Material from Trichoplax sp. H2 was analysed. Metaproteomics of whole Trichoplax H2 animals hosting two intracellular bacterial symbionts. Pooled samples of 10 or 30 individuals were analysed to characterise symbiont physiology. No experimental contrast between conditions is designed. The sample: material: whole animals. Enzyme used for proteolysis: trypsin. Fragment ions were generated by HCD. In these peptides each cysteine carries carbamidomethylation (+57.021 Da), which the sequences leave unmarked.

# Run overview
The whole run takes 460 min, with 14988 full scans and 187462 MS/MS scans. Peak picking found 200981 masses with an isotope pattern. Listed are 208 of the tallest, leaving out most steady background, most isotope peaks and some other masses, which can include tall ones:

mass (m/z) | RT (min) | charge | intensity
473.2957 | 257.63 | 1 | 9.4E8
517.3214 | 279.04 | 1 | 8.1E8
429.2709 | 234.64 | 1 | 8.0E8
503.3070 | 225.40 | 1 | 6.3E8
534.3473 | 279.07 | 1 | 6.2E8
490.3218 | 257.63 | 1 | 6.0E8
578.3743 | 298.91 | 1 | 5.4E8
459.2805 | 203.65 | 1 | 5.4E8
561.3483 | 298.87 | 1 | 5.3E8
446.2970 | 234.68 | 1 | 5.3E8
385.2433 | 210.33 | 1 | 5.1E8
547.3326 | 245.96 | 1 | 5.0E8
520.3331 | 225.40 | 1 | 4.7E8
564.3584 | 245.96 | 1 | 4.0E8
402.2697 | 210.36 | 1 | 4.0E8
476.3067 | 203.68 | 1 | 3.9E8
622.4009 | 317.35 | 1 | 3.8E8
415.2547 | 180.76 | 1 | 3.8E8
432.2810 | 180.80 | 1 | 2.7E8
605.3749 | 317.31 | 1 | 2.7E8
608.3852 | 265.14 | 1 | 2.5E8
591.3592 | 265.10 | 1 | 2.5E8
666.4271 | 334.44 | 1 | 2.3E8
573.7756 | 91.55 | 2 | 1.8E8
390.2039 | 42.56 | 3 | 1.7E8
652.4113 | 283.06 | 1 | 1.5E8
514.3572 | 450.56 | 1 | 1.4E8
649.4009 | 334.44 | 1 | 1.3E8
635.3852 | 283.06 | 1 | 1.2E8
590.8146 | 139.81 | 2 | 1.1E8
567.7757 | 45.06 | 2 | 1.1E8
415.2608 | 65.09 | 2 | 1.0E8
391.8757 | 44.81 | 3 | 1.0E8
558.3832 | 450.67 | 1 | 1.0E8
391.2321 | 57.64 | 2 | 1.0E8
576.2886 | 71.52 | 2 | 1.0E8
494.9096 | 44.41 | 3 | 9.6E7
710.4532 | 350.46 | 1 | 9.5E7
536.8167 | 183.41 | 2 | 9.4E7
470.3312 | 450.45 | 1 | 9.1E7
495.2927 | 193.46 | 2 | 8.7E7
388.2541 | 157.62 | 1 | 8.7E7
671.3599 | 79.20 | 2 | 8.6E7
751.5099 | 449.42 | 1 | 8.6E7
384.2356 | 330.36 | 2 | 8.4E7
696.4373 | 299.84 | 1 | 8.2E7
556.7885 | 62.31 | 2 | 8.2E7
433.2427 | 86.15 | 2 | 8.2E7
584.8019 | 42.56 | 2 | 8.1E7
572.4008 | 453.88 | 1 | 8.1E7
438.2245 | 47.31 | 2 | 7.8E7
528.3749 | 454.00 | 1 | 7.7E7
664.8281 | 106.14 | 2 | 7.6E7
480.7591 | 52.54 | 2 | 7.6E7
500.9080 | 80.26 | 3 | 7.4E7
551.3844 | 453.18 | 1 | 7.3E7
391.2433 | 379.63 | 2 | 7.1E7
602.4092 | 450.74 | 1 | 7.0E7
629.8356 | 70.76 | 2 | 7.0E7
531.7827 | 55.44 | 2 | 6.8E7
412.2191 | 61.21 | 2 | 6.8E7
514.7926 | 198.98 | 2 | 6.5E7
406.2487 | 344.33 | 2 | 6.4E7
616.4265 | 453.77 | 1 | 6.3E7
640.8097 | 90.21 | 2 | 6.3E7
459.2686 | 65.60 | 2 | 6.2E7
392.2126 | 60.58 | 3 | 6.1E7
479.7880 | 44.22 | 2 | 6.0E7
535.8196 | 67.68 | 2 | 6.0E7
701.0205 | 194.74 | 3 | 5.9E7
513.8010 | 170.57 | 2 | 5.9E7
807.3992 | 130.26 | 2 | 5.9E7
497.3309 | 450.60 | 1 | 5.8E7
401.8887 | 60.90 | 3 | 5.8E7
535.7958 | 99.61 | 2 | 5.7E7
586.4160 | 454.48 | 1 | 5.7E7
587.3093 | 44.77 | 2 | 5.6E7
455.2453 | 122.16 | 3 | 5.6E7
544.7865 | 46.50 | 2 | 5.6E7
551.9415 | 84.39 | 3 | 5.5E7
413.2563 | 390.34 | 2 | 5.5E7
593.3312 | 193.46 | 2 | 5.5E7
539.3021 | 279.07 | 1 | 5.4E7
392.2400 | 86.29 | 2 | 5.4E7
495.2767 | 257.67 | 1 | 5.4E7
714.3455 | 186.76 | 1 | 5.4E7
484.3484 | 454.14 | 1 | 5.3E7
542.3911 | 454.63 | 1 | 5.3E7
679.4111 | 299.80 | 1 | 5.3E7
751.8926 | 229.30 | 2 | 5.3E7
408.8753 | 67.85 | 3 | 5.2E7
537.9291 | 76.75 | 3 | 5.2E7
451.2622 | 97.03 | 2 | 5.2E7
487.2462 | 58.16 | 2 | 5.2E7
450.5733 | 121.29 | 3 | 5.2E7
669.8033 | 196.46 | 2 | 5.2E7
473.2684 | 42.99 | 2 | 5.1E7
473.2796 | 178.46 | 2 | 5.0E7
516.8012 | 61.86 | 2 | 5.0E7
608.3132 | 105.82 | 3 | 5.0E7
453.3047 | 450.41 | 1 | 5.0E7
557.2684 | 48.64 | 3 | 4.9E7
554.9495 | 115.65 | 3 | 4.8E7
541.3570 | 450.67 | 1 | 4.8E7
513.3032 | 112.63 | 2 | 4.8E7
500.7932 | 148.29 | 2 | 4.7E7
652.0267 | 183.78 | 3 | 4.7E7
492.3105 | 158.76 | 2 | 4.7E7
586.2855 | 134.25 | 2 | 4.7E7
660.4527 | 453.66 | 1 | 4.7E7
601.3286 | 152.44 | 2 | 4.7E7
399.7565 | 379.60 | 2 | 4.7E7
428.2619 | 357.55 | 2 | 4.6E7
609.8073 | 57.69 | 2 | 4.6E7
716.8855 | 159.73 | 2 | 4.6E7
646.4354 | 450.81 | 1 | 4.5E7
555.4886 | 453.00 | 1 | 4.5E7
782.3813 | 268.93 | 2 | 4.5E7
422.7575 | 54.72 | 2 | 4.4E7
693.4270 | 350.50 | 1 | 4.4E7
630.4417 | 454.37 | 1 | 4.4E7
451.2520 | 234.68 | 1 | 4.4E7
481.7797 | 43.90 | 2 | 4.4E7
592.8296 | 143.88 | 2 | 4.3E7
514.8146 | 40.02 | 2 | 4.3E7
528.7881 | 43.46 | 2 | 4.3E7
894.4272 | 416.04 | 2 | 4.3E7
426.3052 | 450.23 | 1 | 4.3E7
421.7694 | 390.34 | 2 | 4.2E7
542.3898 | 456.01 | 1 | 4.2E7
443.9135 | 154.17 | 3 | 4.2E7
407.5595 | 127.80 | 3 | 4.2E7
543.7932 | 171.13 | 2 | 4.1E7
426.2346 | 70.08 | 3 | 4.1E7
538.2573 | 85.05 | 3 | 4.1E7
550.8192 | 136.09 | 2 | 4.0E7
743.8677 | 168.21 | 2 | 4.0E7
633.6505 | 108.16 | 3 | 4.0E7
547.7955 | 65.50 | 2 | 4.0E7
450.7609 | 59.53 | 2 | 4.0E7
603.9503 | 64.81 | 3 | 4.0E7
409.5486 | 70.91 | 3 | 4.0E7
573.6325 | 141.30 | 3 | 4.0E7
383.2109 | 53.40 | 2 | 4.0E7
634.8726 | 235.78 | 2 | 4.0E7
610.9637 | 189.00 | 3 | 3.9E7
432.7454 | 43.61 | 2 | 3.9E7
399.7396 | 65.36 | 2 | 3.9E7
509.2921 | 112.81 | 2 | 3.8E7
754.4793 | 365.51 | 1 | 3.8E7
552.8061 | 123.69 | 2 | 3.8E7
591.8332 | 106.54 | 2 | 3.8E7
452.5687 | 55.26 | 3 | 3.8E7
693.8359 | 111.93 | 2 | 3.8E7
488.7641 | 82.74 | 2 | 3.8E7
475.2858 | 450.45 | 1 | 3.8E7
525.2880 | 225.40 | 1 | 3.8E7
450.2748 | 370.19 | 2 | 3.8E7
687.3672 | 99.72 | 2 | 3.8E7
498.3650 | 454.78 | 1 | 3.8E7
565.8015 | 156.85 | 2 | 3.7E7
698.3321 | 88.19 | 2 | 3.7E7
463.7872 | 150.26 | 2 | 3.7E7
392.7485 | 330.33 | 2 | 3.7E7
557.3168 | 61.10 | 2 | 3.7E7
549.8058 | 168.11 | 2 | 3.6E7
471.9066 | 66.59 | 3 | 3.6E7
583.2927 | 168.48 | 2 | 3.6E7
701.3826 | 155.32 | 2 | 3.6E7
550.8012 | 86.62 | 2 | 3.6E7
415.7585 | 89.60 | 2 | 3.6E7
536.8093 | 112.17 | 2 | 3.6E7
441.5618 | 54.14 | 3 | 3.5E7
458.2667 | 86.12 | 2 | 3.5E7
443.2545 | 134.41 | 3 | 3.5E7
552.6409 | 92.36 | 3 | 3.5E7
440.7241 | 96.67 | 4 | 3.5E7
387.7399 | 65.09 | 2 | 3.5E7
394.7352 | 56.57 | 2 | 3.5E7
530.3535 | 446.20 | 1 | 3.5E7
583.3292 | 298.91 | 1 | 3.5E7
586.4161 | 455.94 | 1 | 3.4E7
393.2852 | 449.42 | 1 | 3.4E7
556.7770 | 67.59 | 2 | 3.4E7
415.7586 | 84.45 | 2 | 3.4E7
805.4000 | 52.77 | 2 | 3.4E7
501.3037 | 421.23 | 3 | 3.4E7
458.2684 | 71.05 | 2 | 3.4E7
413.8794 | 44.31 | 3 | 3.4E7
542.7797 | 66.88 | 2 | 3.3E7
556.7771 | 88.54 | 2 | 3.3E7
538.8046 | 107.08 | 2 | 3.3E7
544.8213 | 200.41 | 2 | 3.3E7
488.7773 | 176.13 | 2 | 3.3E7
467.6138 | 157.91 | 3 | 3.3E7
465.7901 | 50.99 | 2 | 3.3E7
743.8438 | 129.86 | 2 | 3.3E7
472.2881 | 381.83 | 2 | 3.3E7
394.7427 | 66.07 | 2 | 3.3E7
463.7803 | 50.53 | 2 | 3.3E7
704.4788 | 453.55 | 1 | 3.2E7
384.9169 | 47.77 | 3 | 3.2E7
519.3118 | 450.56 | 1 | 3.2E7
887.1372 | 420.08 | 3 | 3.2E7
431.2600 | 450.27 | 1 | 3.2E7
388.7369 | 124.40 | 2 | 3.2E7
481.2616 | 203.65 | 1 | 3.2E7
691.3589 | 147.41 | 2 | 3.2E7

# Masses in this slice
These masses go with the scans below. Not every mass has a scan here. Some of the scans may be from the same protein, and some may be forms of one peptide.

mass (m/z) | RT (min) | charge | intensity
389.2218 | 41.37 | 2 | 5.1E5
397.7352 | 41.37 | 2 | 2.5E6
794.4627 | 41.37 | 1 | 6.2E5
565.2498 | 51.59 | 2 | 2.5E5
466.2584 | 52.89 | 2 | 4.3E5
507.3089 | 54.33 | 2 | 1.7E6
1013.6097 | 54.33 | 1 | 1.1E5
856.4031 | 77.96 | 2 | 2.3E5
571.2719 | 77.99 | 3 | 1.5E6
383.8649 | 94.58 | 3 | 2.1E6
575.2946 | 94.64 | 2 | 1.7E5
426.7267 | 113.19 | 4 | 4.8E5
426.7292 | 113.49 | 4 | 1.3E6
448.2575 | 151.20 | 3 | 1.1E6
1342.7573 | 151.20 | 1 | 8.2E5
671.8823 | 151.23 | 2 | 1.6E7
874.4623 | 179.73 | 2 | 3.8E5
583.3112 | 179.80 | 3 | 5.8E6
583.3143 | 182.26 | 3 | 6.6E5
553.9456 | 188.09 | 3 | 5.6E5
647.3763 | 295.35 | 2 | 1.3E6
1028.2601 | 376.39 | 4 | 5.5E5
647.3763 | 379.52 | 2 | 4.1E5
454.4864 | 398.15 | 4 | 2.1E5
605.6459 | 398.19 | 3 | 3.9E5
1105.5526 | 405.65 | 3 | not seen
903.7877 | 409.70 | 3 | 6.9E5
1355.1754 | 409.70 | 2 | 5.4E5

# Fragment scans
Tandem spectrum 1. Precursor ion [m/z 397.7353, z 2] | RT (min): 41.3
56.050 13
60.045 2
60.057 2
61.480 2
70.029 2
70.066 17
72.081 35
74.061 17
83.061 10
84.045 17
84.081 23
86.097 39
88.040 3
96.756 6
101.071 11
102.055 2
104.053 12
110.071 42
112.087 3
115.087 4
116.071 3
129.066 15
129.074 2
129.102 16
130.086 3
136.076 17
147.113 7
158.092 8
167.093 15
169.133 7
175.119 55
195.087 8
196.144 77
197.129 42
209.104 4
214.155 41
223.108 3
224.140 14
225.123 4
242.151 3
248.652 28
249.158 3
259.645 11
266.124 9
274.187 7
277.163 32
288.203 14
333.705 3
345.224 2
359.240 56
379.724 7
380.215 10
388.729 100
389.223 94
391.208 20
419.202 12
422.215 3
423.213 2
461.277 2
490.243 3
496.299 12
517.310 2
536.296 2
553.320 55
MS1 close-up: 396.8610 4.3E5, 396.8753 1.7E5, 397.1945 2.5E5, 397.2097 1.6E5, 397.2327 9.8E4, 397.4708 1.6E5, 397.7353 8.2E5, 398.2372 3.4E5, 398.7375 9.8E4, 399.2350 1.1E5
Ranked matches:
- QIGHALR	0.99
Annotated peaks: 175.119 -> y1, 288.203 -> y2, 359.240 -> y3, 496.299 -> y4, 248.652 -> y4 2+, 553.320 -> y5, 277.163 -> y5 2+, 333.705 -> y6 2+, 242.151 -> b2, 158.092 -> y1-NH3, 536.296 -> y5-NH3, 224.140 -> b2-H2O, 225.123 -> b2-NH3, 419.202 -> b4-NH3, 490.243 -> b5-NH3, 101.071 -> a1, 214.155 -> a2, 388.729 -> prec-H2O 2+, 389.223 -> prec-NH3 2+, 167.093 -> int GH-CO, 195.087 -> int GH, 209.104 -> int HA, 266.124 -> int GHA, 84.045 -> immonium Q-NH3, 86.097 -> immonium L/I, 110.071 -> immonium H, 112.087 -> immonium R-NH3

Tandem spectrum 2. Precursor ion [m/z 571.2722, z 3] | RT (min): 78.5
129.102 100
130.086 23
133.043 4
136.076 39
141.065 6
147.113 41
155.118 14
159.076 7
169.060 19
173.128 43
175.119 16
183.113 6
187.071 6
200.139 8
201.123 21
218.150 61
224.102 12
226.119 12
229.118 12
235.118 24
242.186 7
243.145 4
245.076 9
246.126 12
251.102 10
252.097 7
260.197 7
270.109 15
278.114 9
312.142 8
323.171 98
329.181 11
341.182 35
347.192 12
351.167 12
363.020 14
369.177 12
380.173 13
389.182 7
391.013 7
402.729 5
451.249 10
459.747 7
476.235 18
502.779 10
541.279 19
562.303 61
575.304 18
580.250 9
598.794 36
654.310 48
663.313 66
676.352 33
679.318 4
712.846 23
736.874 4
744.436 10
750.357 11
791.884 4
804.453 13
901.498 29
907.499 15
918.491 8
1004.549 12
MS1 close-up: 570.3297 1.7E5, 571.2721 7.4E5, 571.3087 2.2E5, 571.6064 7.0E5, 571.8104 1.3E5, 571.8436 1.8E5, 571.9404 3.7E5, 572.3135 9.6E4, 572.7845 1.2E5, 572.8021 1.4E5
Ranked matches:
- EGTVEDYNKTVEEAK	0.99
Annotated peaks: 147.113 -> y1, 218.150 -> y2, 347.192 -> y3, 476.235 -> y4, 575.304 -> y5, 676.352 -> y6, 804.453 -> y7, 402.729 -> y7 2+, 918.491 -> y8, 459.747 -> y8 2+, 541.279 -> y9 2+, 598.794 -> y10 2+, 663.313 -> y11 2+, 712.846 -> y12 2+, 791.884 -> y14 2+, 187.071 -> b2, 129.102 -> y1-H2O, 130.086 -> y1-NH3, 200.139 -> y2-H2O, 201.123 -> y2-NH3, 329.181 -> y3-H2O, 654.310 -> y11-H2O 2+, 169.060 -> b2-H2O, 270.109 -> b3-H2O, 369.177 -> b4-H2O, 159.076 -> a2, 229.118 -> int VE, 243.145 -> int NK, 245.076 -> int ED, 278.114 -> int YN, 136.076 -> immonium Y

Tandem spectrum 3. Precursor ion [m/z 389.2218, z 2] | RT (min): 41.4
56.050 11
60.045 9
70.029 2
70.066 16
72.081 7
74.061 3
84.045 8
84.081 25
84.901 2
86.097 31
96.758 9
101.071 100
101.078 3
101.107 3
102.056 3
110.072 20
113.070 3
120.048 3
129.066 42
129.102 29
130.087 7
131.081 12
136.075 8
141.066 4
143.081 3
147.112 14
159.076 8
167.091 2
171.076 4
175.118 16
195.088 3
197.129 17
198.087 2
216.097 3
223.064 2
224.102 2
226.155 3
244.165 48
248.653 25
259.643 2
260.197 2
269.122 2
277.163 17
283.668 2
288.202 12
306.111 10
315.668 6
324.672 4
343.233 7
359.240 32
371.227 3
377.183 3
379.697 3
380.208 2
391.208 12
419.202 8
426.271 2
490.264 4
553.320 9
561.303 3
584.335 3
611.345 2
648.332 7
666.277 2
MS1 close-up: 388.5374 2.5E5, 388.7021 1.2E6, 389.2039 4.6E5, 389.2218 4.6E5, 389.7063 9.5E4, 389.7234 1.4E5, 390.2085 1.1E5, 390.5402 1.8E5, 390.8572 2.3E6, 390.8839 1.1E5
Compared with scan 1, the neutral mass is about 17.03 Da lighter. Shared peaks include that scan's y1, y2, y3, y4 2+, y5 and y5 2+.
Ranked matches:
- [Gln->pyro-Glu]-QIGHALR	0.98
Annotated peaks: 175.118 -> y1, 288.202 -> y2, 359.240 -> y3, 248.653 -> y4 2+, 553.320 -> y5, 277.163 -> y5 2+, 419.202 -> b4, 84.045 -> a1, 197.129 -> a2, 391.208 -> a4, 86.097 -> immonium L/I, 101.071 -> immonium Q, 110.072 -> immonium H
Likely also present: GASAM[Oxidation]VPK (2+), giving 129.066 -> b2, 147.112 -> y1, 216.097 -> b3, 244.165 -> y2, 343.233 -> y3, 490.264 -> y4, 561.303 -> y5, 648.332 -> y6

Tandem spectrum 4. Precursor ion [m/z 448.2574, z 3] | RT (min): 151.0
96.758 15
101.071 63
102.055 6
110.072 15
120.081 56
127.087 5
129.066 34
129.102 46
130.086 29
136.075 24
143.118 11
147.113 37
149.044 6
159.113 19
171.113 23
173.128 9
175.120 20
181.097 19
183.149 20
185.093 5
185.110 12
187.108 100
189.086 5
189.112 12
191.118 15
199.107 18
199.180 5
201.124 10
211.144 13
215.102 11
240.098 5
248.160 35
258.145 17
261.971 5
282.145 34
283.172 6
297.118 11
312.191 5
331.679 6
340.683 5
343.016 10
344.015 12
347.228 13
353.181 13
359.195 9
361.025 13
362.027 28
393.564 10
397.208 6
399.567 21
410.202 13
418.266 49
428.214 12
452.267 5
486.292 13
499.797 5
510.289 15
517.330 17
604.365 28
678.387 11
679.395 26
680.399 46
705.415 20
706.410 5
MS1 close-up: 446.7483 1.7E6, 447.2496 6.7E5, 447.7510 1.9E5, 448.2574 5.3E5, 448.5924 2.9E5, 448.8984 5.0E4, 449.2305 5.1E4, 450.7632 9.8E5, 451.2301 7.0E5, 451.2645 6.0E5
Ranked matches:
- GAPTTPLTSVAVTK	0.99
Annotated peaks: 147.113 -> y1, 248.160 -> y2, 347.228 -> y3, 418.266 -> y4, 517.330 -> y5, 604.365 -> y6, 705.415 -> y7, 129.066 -> b2, 428.214 -> b5, 129.102 -> y1-H2O, 130.086 -> y1-NH3, 201.124 -> y4-NH3 2+, 499.797 -> y10-H2O 2+, 410.202 -> b5-H2O, 101.071 -> a2, 258.145 -> int SVA, 312.191 -> int TPL, 359.195 -> int TSVA, 397.208 -> int PTTP, 510.289 -> int PTTPL

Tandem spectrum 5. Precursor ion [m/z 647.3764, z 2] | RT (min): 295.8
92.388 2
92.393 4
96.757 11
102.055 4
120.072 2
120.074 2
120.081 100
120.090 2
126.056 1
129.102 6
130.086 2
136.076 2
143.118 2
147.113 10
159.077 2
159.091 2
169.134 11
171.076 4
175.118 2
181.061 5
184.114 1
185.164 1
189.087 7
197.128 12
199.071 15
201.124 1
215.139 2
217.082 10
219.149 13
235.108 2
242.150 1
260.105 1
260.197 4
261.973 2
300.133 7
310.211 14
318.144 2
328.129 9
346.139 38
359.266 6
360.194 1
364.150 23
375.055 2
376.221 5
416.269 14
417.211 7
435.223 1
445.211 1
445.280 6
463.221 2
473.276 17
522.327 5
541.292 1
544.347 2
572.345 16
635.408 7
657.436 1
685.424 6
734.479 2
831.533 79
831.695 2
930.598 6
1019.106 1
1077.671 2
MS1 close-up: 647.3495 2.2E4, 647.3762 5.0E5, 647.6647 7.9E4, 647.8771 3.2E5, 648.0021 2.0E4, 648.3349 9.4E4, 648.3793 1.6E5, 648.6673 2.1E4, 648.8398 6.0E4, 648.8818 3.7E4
Ranked matches:
- ESFVPVLYVIK	0.99
Annotated peaks: 147.113 -> y1, 260.197 -> y2, 359.266 -> y3, 522.327 -> y4, 635.408 -> y5, 734.479 -> y6, 831.533 -> y7, 416.269 -> y7 2+, 930.598 -> y8, 1077.671 -> y9, 217.082 -> b2, 364.150 -> b3, 463.221 -> b4, 129.102 -> y1-H2O, 130.086 -> y1-NH3, 199.071 -> b2-H2O, 346.139 -> b3-H2O, 445.211 -> b4-H2O, 102.055 -> a1, 189.087 -> a2, 435.223 -> a4, 169.134 -> int VP-CO, 197.128 -> int VP, 235.108 -> int SF, 310.211 -> int PVL, 376.221 -> int VLY, 473.276 -> int PVLY, 572.345 -> int PVLYV, 685.424 -> int PVLYVI, 120.081 -> immonium F, 136.076 -> immonium Y

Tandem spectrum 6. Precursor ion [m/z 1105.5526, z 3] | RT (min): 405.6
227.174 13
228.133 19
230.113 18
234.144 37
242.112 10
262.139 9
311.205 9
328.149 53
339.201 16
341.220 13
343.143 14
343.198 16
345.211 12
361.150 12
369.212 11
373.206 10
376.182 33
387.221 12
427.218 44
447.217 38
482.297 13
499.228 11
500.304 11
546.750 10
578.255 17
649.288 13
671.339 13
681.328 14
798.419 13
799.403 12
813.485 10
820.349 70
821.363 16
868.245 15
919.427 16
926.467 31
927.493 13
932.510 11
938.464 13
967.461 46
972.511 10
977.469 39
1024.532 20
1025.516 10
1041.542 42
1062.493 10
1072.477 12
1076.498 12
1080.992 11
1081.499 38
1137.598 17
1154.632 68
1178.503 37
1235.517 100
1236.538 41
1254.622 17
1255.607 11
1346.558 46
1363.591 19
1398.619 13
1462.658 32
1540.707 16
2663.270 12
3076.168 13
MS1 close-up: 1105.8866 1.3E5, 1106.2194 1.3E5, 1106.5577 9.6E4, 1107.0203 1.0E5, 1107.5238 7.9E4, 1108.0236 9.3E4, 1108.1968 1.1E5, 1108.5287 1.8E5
Ranked matches:
- IISSVLEANNLPGAICSLVQGGSDVGNAMANDK	0.99
Annotated peaks: 262.139 -> y2, 376.182 -> y3, 447.217 -> y4, 578.255 -> y5, 649.288 -> y6, 820.349 -> y8, 919.427 -> y9, 1178.503 -> y12, 1235.517 -> y13, 1363.591 -> y14, 1462.658 -> y15, 1080.992 -> y22 2+, 227.174 -> b2, 500.304 -> b5, 813.485 -> b8, 927.493 -> b9, 1041.542 -> b10, 1154.632 -> b11, 1346.558 -> y14-NH3, 1072.477 -> y22-NH3 2+, 482.297 -> b5-H2O, 1024.532 -> b10-NH3, 1137.598 -> b11-NH3, 228.133 -> int NL, 339.201 -> int LPGA, 343.143 -> int ICS-H2O, 361.150 -> int ICS, 387.221 -> int ISSV, 499.228 -> int PGAIC

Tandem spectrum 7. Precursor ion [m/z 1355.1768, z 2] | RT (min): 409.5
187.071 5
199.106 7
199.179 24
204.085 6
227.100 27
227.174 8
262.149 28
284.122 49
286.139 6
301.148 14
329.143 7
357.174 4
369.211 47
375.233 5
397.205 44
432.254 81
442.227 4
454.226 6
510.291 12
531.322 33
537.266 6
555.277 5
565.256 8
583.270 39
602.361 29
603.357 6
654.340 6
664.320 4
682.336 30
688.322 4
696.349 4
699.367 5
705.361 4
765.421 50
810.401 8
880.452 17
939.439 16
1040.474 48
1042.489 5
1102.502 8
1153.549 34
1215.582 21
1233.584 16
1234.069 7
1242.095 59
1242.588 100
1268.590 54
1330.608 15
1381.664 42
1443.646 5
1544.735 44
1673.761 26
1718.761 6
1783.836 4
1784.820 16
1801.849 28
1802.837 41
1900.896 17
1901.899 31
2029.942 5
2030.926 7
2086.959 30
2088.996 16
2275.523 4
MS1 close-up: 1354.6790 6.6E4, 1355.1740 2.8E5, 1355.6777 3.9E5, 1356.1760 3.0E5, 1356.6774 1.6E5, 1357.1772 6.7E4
Ranked matches:
- IIPEGIGEVQEYIDICDYAVGLSR	0.99
Annotated peaks: 262.149 -> y2, 375.233 -> y3, 432.254 -> y4, 531.322 -> y5, 602.361 -> y6, 765.421 -> y7, 880.452 -> y8, 1040.474 -> y9, 1153.549 -> y10, 1268.590 -> y11, 1381.664 -> y12, 1544.735 -> y13, 1673.761 -> y14, 1801.849 -> y15, 1900.896 -> y16, 2029.942 -> y17, 2086.959 -> y18, 1242.095 -> y22 2+, 227.174 -> b2, 510.291 -> b5, 682.336 -> y12-H2O 2+, 1783.836 -> y15-H2O, 1784.820 -> y15-NH3, 1233.584 -> y22-NH3 2+, 199.179 -> a2, 187.071 -> int EG, 199.106 -> int PE-CO, 227.100 -> int PE, 284.122 -> int PEG, 286.139 -> int GEV, 357.174 -> int EVQ, 397.205 -> int IPEG, 454.226 -> int PEGIG, 583.270 -> int PEGIGE, 1242.588 -> y22 2+ 13C, 1901.899 -> y16 13C

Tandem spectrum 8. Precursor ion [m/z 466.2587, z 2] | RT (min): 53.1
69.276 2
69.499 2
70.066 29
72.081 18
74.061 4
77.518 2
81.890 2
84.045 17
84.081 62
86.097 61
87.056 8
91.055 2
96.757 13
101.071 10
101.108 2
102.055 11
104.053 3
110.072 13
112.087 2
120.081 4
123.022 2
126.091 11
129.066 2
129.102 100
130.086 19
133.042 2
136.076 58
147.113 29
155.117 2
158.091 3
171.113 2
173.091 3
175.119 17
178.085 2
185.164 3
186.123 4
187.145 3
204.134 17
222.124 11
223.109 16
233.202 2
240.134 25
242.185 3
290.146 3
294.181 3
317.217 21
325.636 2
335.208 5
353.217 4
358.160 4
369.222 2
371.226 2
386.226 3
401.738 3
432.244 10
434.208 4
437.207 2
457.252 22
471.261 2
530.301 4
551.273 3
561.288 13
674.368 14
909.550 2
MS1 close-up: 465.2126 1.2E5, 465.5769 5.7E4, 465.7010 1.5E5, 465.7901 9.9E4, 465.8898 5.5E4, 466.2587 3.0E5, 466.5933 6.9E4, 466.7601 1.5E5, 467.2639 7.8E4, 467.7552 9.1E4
Ranked matches:
- EKLEDLGK	0.99
Annotated peaks: 147.113 -> y1, 204.134 -> y2, 317.217 -> y3, 432.244 -> y4, 561.288 -> y5, 674.368 -> y6, 401.738 -> y7 2+, 371.226 -> b3, 129.102 -> y1-H2O, 130.086 -> y1-NH3, 186.123 -> y2-H2O, 240.134 -> b2-H2O, 353.217 -> b3-H2O, 102.055 -> a1, 457.252 -> prec-H2O 2+, 358.160 -> int LED, 84.045 -> immonium E-H2O, 84.081 -> immonium K-NH3, 86.097 -> immonium L/I, 101.108 -> immonium K

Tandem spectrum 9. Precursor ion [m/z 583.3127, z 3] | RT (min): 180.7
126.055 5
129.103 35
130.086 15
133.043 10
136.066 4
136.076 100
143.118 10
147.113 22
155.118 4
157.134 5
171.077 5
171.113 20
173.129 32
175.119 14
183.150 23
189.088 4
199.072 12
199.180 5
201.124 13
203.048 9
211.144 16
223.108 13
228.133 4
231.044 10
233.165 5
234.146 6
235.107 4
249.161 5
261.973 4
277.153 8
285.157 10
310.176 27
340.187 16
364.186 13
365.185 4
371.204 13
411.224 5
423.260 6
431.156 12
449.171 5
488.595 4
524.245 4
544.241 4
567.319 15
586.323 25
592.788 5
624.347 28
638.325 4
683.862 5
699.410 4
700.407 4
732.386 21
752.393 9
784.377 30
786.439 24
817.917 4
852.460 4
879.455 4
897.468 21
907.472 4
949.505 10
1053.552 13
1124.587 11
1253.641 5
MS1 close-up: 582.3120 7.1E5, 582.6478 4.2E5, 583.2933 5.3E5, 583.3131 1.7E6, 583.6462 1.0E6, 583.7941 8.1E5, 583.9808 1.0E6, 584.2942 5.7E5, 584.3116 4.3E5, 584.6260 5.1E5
Ranked matches:
- IGNPLEAGVLCGPVHSK	0.99
Annotated peaks: 147.113 -> y1, 234.146 -> y2, 371.204 -> y3, 567.319 -> y5, 784.377 -> y7, 897.468 -> y8, 1053.552 -> y10, 1253.641 -> y12, 683.862 -> y13 2+, 732.386 -> y14 2+, 488.595 -> y14 3+, 817.917 -> y16 2+, 171.113 -> b2, 285.157 -> b3, 752.393 -> b8, 1124.587 -> b11, 129.103 -> y1-H2O, 130.086 -> y1-NH3, 879.455 -> y8-H2O, 365.185 -> b4-NH3, 143.118 -> a2, 228.133 -> int AGV, 340.187 -> int PLE, 411.224 -> int PLEA, 133.043 -> immonium C(cam)
Likely also present: ESYSIYIYK (2+), giving 310.176 -> y2, 423.260 -> y3, 586.323 -> y4, 699.410 -> y5, 786.439 -> y6, 949.505 -> y7

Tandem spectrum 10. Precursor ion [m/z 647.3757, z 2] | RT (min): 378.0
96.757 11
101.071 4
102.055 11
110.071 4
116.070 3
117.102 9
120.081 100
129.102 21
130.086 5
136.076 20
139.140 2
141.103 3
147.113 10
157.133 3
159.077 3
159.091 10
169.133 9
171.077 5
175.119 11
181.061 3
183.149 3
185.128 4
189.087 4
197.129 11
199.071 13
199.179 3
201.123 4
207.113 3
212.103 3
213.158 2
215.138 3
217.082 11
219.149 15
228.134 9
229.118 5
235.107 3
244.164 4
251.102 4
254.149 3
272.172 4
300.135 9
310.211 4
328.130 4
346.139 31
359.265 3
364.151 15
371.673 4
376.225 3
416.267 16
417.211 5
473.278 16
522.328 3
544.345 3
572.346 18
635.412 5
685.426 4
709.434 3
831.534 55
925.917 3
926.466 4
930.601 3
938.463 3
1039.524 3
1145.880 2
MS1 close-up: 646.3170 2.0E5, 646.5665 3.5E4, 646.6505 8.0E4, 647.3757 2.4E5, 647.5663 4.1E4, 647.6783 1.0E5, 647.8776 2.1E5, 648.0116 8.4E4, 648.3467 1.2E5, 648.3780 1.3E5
The same precursor as scan 5, but 82 min later. Recurring here: that scan's b3, y1, y3, y4, y5, y7, y7 2+ and y8.
Ranked matches:
- ESFVPVLYVIK	0.99
Annotated peaks: 147.113 -> y1, 359.265 -> y3, 522.328 -> y4, 635.412 -> y5, 831.534 -> y7, 416.267 -> y7 2+, 930.601 -> y8, 217.082 -> b2, 364.151 -> b3, 129.102 -> y1-H2O, 130.086 -> y1-NH3, 199.071 -> b2-H2O, 346.139 -> b3-H2O, 102.055 -> a1, 189.087 -> a2, 169.133 -> int VP-CO, 197.129 -> int VP, 207.113 -> int SF-CO, 213.158 -> int VL, 235.107 -> int SF, 310.211 -> int PVL, 376.225 -> int VLY, 473.278 -> int PVLY, 572.346 -> int PVLYV, 685.426 -> int PVLYVI, 120.081 -> immonium F, 136.076 -> immonium Y

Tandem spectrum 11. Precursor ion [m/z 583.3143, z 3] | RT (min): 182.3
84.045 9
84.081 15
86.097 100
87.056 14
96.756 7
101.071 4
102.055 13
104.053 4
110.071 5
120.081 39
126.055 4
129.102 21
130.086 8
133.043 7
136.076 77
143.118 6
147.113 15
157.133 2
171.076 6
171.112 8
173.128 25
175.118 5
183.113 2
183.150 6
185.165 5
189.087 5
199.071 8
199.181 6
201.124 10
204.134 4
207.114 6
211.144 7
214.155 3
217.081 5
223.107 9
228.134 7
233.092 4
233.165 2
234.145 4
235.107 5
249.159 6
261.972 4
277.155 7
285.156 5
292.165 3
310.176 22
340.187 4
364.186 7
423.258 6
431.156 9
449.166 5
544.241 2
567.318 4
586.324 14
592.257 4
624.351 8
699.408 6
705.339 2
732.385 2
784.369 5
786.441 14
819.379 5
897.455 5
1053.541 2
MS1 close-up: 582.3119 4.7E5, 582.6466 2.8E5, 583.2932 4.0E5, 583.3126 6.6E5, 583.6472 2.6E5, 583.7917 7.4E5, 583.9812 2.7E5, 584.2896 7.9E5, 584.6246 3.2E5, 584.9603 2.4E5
Same precursor as scan 9, but 2 min later. Shared peaks include that scan's b3, y1, y2, y5, y7, y8, y10 and y14 2+.
Ranked matches:
- IGNPLEAGVLCGPVHSK	0.90
Annotated peaks: 147.113 -> y1, 234.145 -> y2, 567.318 -> y5, 624.351 -> y6, 784.369 -> y7, 897.455 -> y8, 1053.541 -> y10, 732.385 -> y14 2+, 171.112 -> b2, 285.156 -> b3, 129.102 -> y1-H2O, 130.086 -> y1-NH3, 143.118 -> a2, 228.134 -> int AGV, 340.187 -> int PLE, 84.045 -> immonium E-H2O, 84.081 -> immonium K-NH3, 86.097 -> immonium L/I, 87.056 -> immonium N, 102.055 -> immonium E, 110.071 -> immonium H, 133.043 -> immonium C(cam)
Likely also present: ESYSIYIYK (2+), giving 217.081 -> b2, 310.176 -> y2, 423.258 -> y3, 586.324 -> y4, 699.408 -> y5, 786.441 -> y6

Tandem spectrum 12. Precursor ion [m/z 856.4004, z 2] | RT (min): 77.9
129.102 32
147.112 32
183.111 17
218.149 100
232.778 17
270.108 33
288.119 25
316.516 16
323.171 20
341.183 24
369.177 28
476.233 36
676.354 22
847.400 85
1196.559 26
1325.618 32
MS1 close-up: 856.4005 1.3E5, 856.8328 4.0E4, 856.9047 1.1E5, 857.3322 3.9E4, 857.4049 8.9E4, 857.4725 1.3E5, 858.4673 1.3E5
Same neutral mass as scan 2, at another charge. Recurring here: that scan's y1, y2, y4 and y6.
Ranked matches:
- EGTVEDYNKTVEEAK	0.90
Annotated peaks: 147.112 -> y1, 218.149 -> y2, 476.233 -> y4, 676.354 -> y6, 1325.618 -> y11, 288.119 -> b3, 129.102 -> y1-H2O, 270.108 -> b3-H2O, 369.177 -> b4-H2O, 847.400 -> prec-H2O 2+

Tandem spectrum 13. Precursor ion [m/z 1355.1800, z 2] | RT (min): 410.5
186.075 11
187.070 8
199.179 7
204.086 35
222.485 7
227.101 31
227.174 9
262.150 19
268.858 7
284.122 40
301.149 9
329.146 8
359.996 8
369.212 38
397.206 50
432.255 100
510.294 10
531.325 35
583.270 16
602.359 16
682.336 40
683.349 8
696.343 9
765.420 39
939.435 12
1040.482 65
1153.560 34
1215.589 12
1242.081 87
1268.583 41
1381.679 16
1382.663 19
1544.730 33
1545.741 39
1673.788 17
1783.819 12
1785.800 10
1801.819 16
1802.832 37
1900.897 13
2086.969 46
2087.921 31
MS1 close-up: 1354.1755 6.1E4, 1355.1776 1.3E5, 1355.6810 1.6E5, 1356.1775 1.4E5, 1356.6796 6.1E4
Same precursor as scan 7. The peaks in common include that scan's y11, y12, y13, y14, y15, y16, y18 and y22 2+.
Ranked matches:
- IIPEGIGEVQEYIDICDYAVGLSR	0.99
Annotated peaks: 262.150 -> y2, 432.255 -> y4, 531.325 -> y5, 602.359 -> y6, 765.420 -> y7, 1040.482 -> y9, 1153.560 -> y10, 1268.583 -> y11, 1381.679 -> y12, 1544.730 -> y13, 1673.788 -> y14, 1801.819 -> y15, 1900.897 -> y16, 2086.969 -> y18, 1242.081 -> y22 2+, 227.174 -> b2, 510.294 -> b5, 682.336 -> y12-H2O 2+, 1783.819 -> y15-H2O, 199.179 -> a2, 187.070 -> int EG, 227.101 -> int PE, 284.122 -> int PEG, 397.206 -> int IPEG, 583.270 -> int PEGIGE, 1545.741 -> y13 13C

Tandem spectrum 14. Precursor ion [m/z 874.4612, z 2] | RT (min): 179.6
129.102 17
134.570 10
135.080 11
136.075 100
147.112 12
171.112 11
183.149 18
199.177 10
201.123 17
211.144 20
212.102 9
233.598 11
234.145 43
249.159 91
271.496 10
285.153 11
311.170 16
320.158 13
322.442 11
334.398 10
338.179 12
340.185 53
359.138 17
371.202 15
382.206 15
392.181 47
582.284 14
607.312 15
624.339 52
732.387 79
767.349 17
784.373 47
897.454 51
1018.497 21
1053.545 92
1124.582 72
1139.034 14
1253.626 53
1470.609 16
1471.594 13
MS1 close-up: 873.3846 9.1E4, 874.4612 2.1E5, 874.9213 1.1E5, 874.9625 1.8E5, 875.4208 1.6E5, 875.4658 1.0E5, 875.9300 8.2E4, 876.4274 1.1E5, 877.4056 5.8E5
Same neutral mass as scan 9, at another charge. Shared peaks include that scan's y1, y2, y3, y7, y8, y10, y12 and y14 2+.
Ranked matches:
- IGNPLEAGVLCGPVHSK	0.99
Annotated peaks: 147.112 -> y1, 234.145 -> y2, 371.202 -> y3, 784.373 -> y7, 897.454 -> y8, 1053.545 -> y10, 1253.626 -> y12, 732.387 -> y14 2+, 171.112 -> b2, 285.153 -> b3, 382.206 -> b4, 624.339 -> b6, 1124.582 -> b11, 129.102 -> y1-H2O, 767.349 -> y7-NH3, 607.312 -> b6-NH3, 183.149 -> int PL-CO, 211.144 -> int PL, 212.102 -> int NP, 340.185 -> int PLE

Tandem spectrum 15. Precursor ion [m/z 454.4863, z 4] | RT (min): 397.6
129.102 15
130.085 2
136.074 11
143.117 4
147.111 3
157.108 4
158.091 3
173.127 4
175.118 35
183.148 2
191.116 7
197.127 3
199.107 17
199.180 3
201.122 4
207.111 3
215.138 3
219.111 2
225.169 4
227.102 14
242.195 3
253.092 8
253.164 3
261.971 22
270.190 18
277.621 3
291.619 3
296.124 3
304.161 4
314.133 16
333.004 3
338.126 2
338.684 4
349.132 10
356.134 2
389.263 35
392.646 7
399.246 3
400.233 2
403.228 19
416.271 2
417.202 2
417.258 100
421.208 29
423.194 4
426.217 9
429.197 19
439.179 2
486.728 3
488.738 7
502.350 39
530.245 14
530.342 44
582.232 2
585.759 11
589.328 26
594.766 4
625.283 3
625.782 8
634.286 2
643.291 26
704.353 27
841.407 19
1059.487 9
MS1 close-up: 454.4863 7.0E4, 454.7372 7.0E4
Ranked matches:
- RLFLPESMHDSVVER	0.99
Annotated peaks: 175.118 -> y1, 304.161 -> y2, 403.228 -> y3, 589.328 -> y5, 704.353 -> y6, 841.407 -> y7, 421.208 -> y7 2+, 486.728 -> y8 2+, 1059.487 -> y9, 530.245 -> y9 2+, 594.766 -> y10 2+, 643.291 -> y11 2+, 429.197 -> y11 3+, 270.190 -> b2, 417.258 -> b3, 530.342 -> b4, 157.108 -> y1-H2O, 158.091 -> y1-NH3, 585.759 -> y10-H2O 2+, 634.286 -> y11-H2O 2+, 253.164 -> b2-NH3, 399.246 -> b3-H2O, 400.233 -> b3-NH3, 242.195 -> a2, 389.263 -> a3, 502.350 -> a4, 199.107 -> int PE-CO, 227.102 -> int PE, 253.092 -> int HD, 296.124 -> int PES-H2O, 314.133 -> int PES, 338.126 -> int SMH-H2O, 356.134 -> int SMH, 582.232 -> int PESMH

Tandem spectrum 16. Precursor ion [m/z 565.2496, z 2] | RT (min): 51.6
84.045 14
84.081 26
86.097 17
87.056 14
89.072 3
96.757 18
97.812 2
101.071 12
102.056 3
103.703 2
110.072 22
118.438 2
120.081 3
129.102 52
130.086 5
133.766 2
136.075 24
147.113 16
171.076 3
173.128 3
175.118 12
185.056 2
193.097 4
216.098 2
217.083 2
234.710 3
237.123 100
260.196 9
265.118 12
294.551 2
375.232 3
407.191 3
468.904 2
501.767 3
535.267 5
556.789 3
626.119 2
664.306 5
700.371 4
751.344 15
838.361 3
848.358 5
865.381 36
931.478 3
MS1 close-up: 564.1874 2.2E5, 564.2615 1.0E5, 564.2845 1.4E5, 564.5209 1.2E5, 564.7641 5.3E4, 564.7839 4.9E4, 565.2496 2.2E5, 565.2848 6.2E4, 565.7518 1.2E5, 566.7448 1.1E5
Ranked matches:
- TYNSECSLR	0.99
Annotated peaks: 175.118 -> y1, 375.232 -> y3, 535.267 -> y4, 664.306 -> y5, 751.344 -> y6, 865.381 -> y7, 265.118 -> b2, 848.358 -> y7-NH3, 237.123 -> a2, 217.083 -> int SE, 84.045 -> immonium E-H2O, 86.097 -> immonium L/I, 87.056 -> immonium N, 102.056 -> immonium E, 136.075 -> immonium Y

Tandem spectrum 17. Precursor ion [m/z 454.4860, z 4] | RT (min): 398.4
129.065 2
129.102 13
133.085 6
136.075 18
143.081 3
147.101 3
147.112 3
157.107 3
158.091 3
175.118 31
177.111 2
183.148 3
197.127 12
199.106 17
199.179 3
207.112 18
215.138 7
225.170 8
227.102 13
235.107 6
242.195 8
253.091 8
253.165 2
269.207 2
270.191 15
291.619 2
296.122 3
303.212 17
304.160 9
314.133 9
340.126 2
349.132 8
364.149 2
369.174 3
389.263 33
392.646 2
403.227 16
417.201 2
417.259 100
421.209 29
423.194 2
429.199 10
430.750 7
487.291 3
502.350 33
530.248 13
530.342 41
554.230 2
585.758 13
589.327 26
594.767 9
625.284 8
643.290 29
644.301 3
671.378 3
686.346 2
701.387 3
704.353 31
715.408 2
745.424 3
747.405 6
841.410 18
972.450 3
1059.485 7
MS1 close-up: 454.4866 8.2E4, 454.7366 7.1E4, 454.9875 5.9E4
Same precursor as scan 15. Shared peaks include that scan's y6, y7, y7 2+, y9, y9 2+, y10 2+, y11 2+ and y11 3+.
Ranked matches:
- RLFLPESMHDSVVER	0.99
Annotated peaks: 175.118 -> y1, 304.160 -> y2, 403.227 -> y3, 589.327 -> y5, 704.353 -> y6, 841.410 -> y7, 421.209 -> y7 2+, 972.450 -> y8, 1059.485 -> y9, 530.248 -> y9 2+, 594.767 -> y10 2+, 643.290 -> y11 2+, 429.199 -> y11 3+, 270.191 -> b2, 417.259 -> b3, 530.342 -> b4, 157.107 -> y1-H2O, 158.091 -> y1-NH3, 686.346 -> y6-H2O, 585.758 -> y10-H2O 2+, 253.165 -> b2-NH3, 242.195 -> a2, 389.263 -> a3, 502.350 -> a4, 199.106 -> int PE-CO, 227.102 -> int PE, 253.091 -> int HD, 296.122 -> int PES-H2O, 314.133 -> int PES, 340.126 -> int HDS

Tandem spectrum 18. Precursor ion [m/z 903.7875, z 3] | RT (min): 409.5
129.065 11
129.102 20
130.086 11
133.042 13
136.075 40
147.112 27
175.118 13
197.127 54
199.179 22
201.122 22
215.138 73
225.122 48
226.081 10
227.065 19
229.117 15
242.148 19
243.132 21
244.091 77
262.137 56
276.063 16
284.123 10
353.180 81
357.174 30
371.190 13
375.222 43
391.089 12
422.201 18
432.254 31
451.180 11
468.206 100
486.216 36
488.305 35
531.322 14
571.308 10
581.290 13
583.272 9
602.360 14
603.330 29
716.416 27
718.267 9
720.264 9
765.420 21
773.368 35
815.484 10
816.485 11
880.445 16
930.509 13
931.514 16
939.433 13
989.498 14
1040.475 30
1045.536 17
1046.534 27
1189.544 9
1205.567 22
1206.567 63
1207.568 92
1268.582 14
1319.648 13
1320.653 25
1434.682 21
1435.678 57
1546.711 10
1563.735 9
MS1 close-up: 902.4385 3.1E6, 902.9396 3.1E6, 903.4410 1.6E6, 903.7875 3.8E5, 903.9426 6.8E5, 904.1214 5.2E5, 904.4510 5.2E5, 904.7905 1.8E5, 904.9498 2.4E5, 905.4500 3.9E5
The same neutral mass as scan 7, at another charge and at about the same time. Recurring here: scan 7's y4, y5, y6, y7, y8, y9 and y11.
Ranked matches:
- IIPEGIGEVQEYIDICDYAVGLSR	0.90
Annotated peaks: 175.118 -> y1, 432.254 -> y4, 531.322 -> y5, 602.360 -> y6, 765.420 -> y7, 880.445 -> y8, 1040.475 -> y9, 1268.582 -> y11, 199.179 -> a2, 133.042 -> immonium C(cam), 136.075 -> immonium Y

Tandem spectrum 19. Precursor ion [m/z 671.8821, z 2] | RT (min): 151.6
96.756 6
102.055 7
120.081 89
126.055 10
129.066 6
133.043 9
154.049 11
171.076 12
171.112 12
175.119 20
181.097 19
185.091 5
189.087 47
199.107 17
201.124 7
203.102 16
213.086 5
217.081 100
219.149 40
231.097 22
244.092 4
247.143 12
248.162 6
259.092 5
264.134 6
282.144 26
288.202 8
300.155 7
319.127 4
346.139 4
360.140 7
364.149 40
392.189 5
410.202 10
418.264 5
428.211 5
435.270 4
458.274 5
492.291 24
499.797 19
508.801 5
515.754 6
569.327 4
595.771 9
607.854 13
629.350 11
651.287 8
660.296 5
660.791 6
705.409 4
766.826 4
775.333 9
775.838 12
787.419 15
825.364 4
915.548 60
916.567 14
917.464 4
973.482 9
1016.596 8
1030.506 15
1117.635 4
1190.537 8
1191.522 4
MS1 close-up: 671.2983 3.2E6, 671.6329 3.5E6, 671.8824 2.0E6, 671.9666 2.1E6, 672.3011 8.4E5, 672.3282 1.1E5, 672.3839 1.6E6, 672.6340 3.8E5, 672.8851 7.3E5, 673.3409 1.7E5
Same neutral mass as scan 4, in a different charge state. Shared peaks include that scan's b2, b5, y2, y4 and y7.
Ranked matches:
- GAPTTPLTSVAVTK	0.99
Annotated peaks: 248.162 -> y2, 418.264 -> y4, 705.409 -> y7, 915.548 -> y9, 458.274 -> y9 2+, 1016.596 -> y10, 508.801 -> y10 2+, 1117.635 -> y11, 607.854 -> y12 2+, 129.066 -> b2, 428.211 -> b5, 499.797 -> y10-H2O 2+, 410.202 -> b5-H2O
Likely also present: SEFVTEECGGEGTHGFLR (3+), giving 175.119 -> y1, 217.081 -> b2, 288.202 -> y2, 364.149 -> b3, 435.270 -> y3, 492.291 -> y4, 629.350 -> y5, 787.419 -> y7, 973.482 -> y9, 1030.506 -> y10, 1190.537 -> y11

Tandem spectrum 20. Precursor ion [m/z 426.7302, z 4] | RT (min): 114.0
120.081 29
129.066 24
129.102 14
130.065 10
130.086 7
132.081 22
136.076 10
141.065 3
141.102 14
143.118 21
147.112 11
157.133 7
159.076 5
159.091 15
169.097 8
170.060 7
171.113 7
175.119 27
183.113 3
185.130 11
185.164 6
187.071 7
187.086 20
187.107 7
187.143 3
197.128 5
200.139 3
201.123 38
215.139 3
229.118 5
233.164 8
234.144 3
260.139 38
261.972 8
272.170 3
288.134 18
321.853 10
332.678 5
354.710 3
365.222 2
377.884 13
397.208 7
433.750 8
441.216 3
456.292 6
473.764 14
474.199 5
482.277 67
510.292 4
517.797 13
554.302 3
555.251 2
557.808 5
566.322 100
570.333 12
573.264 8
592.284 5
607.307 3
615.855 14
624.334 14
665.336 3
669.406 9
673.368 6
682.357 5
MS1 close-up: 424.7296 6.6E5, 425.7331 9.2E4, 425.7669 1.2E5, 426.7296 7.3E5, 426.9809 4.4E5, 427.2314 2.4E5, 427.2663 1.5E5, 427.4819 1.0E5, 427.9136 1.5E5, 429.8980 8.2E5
Ranked matches:
- TWADVPAPHRGEIVR	0.99
Annotated peaks: 175.119 -> y1, 365.222 -> y6 2+, 433.750 -> y7 2+, 482.277 -> y8 2+, 321.853 -> y8 3+, 517.797 -> y9 2+, 566.322 -> y10 2+, 377.884 -> y10 3+, 615.855 -> y11 2+, 673.368 -> y12 2+, 288.134 -> b2, 474.199 -> b4, 573.264 -> b5, 473.764 -> y8-NH3 2+, 557.808 -> y10-NH3 2+, 555.251 -> b5-H2O, 260.139 -> a2, 141.102 -> int PA-CO, 159.076 -> int AD-CO, 169.097 -> int PA, 187.071 -> int AD, 197.128 -> int VP, 159.091 -> immonium W

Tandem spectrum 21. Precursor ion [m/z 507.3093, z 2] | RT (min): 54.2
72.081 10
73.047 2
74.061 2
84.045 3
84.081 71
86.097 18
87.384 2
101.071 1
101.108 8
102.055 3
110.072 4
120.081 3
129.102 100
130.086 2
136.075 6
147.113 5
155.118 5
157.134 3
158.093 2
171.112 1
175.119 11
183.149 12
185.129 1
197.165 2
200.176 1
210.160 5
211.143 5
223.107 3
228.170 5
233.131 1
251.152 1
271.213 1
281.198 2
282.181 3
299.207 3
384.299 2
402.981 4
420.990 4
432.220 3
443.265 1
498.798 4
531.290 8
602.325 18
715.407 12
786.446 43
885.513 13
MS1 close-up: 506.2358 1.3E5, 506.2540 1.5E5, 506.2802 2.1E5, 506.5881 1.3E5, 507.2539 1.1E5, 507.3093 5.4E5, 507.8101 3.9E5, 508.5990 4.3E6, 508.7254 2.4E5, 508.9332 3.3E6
Ranked matches:
- KVALAVQER	0.99
Annotated peaks: 175.119 -> y1, 432.220 -> y3, 531.290 -> y4, 602.325 -> y5, 715.407 -> y6, 786.446 -> y7, 885.513 -> y8, 443.265 -> y8 2+, 228.170 -> b2, 299.207 -> b3, 158.093 -> y1-NH3, 210.160 -> b2-H2O, 211.143 -> b2-NH3, 281.198 -> b3-H2O, 282.181 -> b3-NH3, 101.108 -> a1, 200.176 -> a2, 271.213 -> a3, 498.798 -> prec-NH3 2+, 157.134 -> int AL-CO, 171.112 -> int VA, 185.129 -> int AL, 72.081 -> immonium V, 84.045 -> immonium E-H2O, 84.081 -> immonium K-NH3, 86.097 -> immonium L/I, 101.071 -> immonium Q, 102.055 -> immonium E

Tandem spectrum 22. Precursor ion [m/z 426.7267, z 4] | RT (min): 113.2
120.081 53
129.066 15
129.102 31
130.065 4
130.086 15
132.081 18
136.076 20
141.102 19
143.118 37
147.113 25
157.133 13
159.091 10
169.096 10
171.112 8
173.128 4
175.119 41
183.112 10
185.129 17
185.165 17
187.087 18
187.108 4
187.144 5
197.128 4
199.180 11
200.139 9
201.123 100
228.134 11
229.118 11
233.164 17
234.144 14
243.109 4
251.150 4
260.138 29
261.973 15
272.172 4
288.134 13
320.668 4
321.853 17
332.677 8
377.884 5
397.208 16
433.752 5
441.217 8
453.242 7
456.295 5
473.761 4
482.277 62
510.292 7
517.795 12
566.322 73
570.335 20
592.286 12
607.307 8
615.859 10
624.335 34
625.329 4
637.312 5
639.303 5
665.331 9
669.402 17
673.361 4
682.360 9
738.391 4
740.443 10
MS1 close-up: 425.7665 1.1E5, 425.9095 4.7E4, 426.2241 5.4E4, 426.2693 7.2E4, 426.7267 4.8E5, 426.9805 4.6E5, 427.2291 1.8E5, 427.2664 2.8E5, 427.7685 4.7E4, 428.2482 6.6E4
Same precursor as scan 20. Shared peaks include scan 20's y1, y7 2+, y8 2+, y8 3+, y9 2+, y10 2+, y10 3+ and y11 2+.
Ranked matches:
- TWADVPAPHRGEIVR	0.90
Annotated peaks: 175.119 -> y1, 433.752 -> y7 2+, 482.277 -> y8 2+, 321.853 -> y8 3+, 517.795 -> y9 2+, 566.322 -> y10 2+, 377.884 -> y10 3+, 615.859 -> y11 2+, 288.134 -> b2, 473.761 -> y8-NH3 2+, 260.138 -> a2, 159.091 -> immonium W
Likely also present: LAVNAIPR (2+), giving 185.129 -> b2, 272.172 -> y2, 456.295 -> y4, 570.335 -> y5, 669.402 -> y6, 740.443 -> y7

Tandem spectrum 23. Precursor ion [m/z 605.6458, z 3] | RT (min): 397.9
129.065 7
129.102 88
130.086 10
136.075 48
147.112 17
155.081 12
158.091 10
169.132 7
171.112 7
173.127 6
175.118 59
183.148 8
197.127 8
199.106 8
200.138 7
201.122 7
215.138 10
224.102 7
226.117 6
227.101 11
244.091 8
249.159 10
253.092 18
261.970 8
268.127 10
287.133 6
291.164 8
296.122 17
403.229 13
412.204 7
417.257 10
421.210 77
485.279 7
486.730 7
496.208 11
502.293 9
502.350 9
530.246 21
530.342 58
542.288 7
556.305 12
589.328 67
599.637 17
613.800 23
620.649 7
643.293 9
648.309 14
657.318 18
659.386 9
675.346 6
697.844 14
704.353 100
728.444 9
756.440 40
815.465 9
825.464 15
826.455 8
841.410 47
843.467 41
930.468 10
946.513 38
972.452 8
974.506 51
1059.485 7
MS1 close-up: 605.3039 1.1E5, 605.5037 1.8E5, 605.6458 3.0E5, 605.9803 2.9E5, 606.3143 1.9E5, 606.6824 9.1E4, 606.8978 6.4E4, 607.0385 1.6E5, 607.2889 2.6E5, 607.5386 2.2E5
Same neutral mass as scan 15, in a different charge state and at about the same time. Shared peaks include that scan's y5, y6, y7, y7 2+, y8 2+, y9, y9 2+ and y11 2+.
Ranked matches:
- RLFLPESMHDSVVER	0.99
Annotated peaks: 175.118 -> y1, 403.229 -> y3, 502.293 -> y4, 589.328 -> y5, 704.353 -> y6, 841.410 -> y7, 421.210 -> y7 2+, 972.452 -> y8, 486.730 -> y8 2+, 1059.485 -> y9, 530.246 -> y9 2+, 643.293 -> y11 2+, 417.257 -> b3, 530.342 -> b4, 756.440 -> b6, 843.467 -> b7, 974.506 -> b8, 613.800 -> b10 2+, 657.318 -> b11 2+, 158.091 -> y1-NH3, 287.133 -> y2-NH3, 412.204 -> y7-H2O 2+, 825.464 -> b7-H2O, 648.309 -> b11-H2O 2+, 697.844 -> b12-H2O 2+, 502.350 -> a4, 728.444 -> a6, 946.513 -> a8, 599.637 -> prec-H2O 3+, 199.106 -> int PE-CO, 227.101 -> int PE, 253.092 -> int HD

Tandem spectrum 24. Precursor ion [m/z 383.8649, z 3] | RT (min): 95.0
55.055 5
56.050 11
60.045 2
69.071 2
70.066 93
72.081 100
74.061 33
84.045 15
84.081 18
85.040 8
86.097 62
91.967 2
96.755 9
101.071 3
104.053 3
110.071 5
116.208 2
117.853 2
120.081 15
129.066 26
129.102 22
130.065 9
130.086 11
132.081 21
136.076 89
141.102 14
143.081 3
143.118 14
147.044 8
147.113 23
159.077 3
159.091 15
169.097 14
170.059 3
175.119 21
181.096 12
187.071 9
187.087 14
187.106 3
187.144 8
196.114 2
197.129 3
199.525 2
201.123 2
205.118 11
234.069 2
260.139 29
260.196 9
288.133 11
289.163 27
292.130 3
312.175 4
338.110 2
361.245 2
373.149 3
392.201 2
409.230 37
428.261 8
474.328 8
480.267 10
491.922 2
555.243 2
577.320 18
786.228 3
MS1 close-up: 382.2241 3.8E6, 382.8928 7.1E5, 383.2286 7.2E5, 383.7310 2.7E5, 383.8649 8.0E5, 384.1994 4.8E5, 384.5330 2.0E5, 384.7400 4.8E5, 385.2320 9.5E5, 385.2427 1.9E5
Relative to scan 22, this peptide measures about 554.30 Da lighter. Recurring here: that scan's b2 and y1. Moved by the same mass, divided by the ion's charge: scan 22's y8 2+ to 205.118 (y3 2+ here), y10 2+ to 289.163 (y5 2+ here).
Ranked matches:
- TWADVPAPHR	0.99
Annotated peaks: 175.119 -> y1, 312.175 -> y2, 409.230 -> y3, 205.118 -> y3 2+, 480.267 -> y4, 577.320 -> y5, 289.163 -> y5 2+, 288.133 -> b2, 392.201 -> y3-NH3, 74.061 -> a1, 260.139 -> a2, 141.102 -> int PA-CO, 159.077 -> int AD-CO, 169.097 -> int PA, 187.071 -> int AD, 197.129 -> int VP, 373.149 -> int WAD, 70.066 -> immonium P, 72.081 -> immonium V, 110.071 -> immonium H, 159.091 -> immonium W

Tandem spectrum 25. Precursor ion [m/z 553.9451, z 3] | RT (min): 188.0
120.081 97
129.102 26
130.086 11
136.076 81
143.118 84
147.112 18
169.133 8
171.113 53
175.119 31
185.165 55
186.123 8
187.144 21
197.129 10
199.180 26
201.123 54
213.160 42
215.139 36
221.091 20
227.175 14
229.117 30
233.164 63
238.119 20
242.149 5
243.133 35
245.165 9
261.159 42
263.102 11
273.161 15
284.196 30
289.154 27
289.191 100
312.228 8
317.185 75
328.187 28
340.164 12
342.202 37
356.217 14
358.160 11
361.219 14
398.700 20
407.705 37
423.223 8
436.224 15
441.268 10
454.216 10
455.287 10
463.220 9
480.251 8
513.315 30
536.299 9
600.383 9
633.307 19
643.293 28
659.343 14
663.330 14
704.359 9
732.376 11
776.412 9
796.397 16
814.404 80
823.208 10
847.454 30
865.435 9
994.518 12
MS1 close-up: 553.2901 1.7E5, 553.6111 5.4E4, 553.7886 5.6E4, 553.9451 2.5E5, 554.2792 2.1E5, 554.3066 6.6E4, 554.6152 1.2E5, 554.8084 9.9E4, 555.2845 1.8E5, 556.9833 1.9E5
Ranked matches:
- LFLPESMHDSVVER with an M+1 precursor	0.40
- something unlisted	0.60
Annotated peaks: 175.119 -> y1, 704.359 -> y6, 643.293 -> y11 2+, 261.159 -> b2, 233.164 -> a2, 120.081 -> immonium F

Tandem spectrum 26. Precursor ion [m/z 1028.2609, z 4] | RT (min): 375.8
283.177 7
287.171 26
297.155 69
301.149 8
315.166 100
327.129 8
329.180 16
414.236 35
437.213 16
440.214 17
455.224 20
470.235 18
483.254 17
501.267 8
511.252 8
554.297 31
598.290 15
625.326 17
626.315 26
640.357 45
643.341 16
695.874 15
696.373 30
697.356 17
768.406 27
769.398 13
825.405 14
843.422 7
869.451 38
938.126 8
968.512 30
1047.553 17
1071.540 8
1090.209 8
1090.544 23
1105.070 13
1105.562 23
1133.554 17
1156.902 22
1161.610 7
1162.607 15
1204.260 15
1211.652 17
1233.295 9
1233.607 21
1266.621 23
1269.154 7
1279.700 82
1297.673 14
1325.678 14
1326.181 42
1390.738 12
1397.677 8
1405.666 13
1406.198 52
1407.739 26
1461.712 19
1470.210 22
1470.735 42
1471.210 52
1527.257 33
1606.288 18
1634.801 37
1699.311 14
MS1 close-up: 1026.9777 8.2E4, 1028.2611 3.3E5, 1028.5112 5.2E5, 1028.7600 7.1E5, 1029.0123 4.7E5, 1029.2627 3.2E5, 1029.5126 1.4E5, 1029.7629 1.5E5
Ranked matches:
- NTVVSAAAEGGTIECGGDVIDRPGNYVQPTIVTGLQHDAK	0.90
Annotated peaks: 470.235 -> y4, 598.290 -> y5, 768.406 -> y7, 869.451 -> y8, 968.512 -> y9, 1279.700 -> y12, 640.357 -> y12 2+, 1407.739 -> y13, 1047.553 -> y19 2+, 1105.070 -> y20 2+, 1161.610 -> y21 2+, 1325.678 -> y25 2+, 1470.210 -> y27 2+, 315.166 -> b3, 414.236 -> b4, 501.267 -> b5, 643.341 -> b7, 843.422 -> b9, 1390.738 -> y13-NH3, 695.874 -> y13-NH3 2+, 1461.712 -> y27-NH3 2+, 297.155 -> b3-H2O, 483.254 -> b5-H2O, 554.297 -> b6-H2O, 625.326 -> b7-H2O, 626.315 -> b7-NH3, 696.373 -> b8-H2O, 697.356 -> b8-NH3, 825.405 -> b9-H2O, 287.171 -> a3, 301.149 -> int SAAA, 329.180 -> int VSAA, 1105.562 -> y20 2+ 13C, 1326.181 -> y25 2+ 13C

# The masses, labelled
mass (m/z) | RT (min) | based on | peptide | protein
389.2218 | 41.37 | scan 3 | [Gln->pyro-Glu]-QIGHALR | aldehyde dehydrogenase (NAD(+)) (B3RRD4)
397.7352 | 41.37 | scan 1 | QIGHALR | aldehyde dehydrogenase (NAD(+)) (B3RRD4)
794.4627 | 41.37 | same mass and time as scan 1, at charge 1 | QIGHALR | aldehyde dehydrogenase (NAD(+)) (B3RRD4)
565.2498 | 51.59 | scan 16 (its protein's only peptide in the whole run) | TYNSECSLR | Kazal-like domain-containing protein (B3RRQ2) (rests on one peptide)
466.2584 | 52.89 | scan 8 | EKLEDLGK | aldehyde dehydrogenase (NAD(+)) (B3RRD4)
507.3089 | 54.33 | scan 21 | KVALAVQER | aldehyde dehydrogenase (NAD(+)) (B3RRD4)
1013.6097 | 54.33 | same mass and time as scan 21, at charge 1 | KVALAVQER | aldehyde dehydrogenase (NAD(+)) (B3RRD4)
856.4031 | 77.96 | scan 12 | EGTVEDYNKTVEEAK | aldehyde dehydrogenase (NAD(+)) (B3RRD4)
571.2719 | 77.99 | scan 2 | EGTVEDYNKTVEEAK | aldehyde dehydrogenase (NAD(+)) (B3RRD4)
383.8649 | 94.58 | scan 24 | TWADVPAPHR | aldehyde dehydrogenase (NAD(+)) (B3RRD4)
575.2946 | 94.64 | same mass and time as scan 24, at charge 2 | TWADVPAPHR | aldehyde dehydrogenase (NAD(+)) (B3RRD4)
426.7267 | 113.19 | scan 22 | TWADVPAPHRGEIVR | aldehyde dehydrogenase (NAD(+)) (B3RRD4)
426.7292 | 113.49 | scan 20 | TWADVPAPHRGEIVR | aldehyde dehydrogenase (NAD(+)) (B3RRD4)
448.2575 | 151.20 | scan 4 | GAPTTPLTSVAVTK | aldehyde dehydrogenase (NAD(+)) (B3RRD4)
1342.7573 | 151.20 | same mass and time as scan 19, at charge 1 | GAPTTPLTSVAVTK | aldehyde dehydrogenase (NAD(+)) (B3RRD4)
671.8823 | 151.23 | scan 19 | GAPTTPLTSVAVTK | aldehyde dehydrogenase (NAD(+)) (B3RRD4)
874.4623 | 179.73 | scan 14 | IGNPLEAGVLCGPVHSK | aldehyde dehydrogenase (NAD(+)) (B3RRD4)
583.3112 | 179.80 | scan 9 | IGNPLEAGVLCGPVHSK | aldehyde dehydrogenase (NAD(+)) (B3RRD4)
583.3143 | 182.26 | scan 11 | IGNPLEAGVLCGPVHSK | aldehyde dehydrogenase (NAD(+)) (B3RRD4)
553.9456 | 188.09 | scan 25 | LFLPESMHDSVVER with an M+1 precursor (only a guess) | aldehyde dehydrogenase (NAD(+)) (B3RRD4), if the peptide is right
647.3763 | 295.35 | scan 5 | ESFVPVLYVIK | aldehyde dehydrogenase (NAD(+)) (B3RRD4)
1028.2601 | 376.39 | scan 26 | NTVVSAAAEGGTIECGGDVIDRPGNYVQPTIVTGLQHDAK | aldehyde dehydrogenase (NAD(+)) (B3RRD4)
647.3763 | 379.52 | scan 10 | ESFVPVLYVIK | aldehyde dehydrogenase (NAD(+)) (B3RRD4)
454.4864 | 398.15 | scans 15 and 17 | RLFLPESMHDSVVER | aldehyde dehydrogenase (NAD(+)) (B3RRD4)
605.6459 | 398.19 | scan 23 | RLFLPESMHDSVVER | aldehyde dehydrogenase (NAD(+)) (B3RRD4)
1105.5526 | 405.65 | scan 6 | IISSVLEANNLPGAICSLVQGGSDVGNAMANDK | aldehyde dehydrogenase (NAD(+)) (B3RRD4)
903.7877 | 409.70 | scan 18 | IIPEGIGEVQEYIDICDYAVGLSR | aldehyde dehydrogenase (NAD(+)) (B3RRD4)
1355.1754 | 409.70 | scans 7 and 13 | IIPEGIGEVQEYIDICDYAVGLSR | aldehyde dehydrogenase (NAD(+)) (B3RRD4)

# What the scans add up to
- Scans 1, 2, 3, 4, 5, 6, 7, 8, 9, 10, 11, 12, 13, 14, 15, 17, 18, 19, 20, 21, 22, 23, 24 and 26: 13 peptides of aldehyde dehydrogenase (NAD(+)) (TRIADDRAFT_35608, B3RRD4, Trichoplax adhaerens). These scans cover residues 51-65, 70-99, 108-131, 188-234, 250-258, 304-318, 328-344, 352-391 and 396-406 of its 508 residues. Scan 25 may belong here too.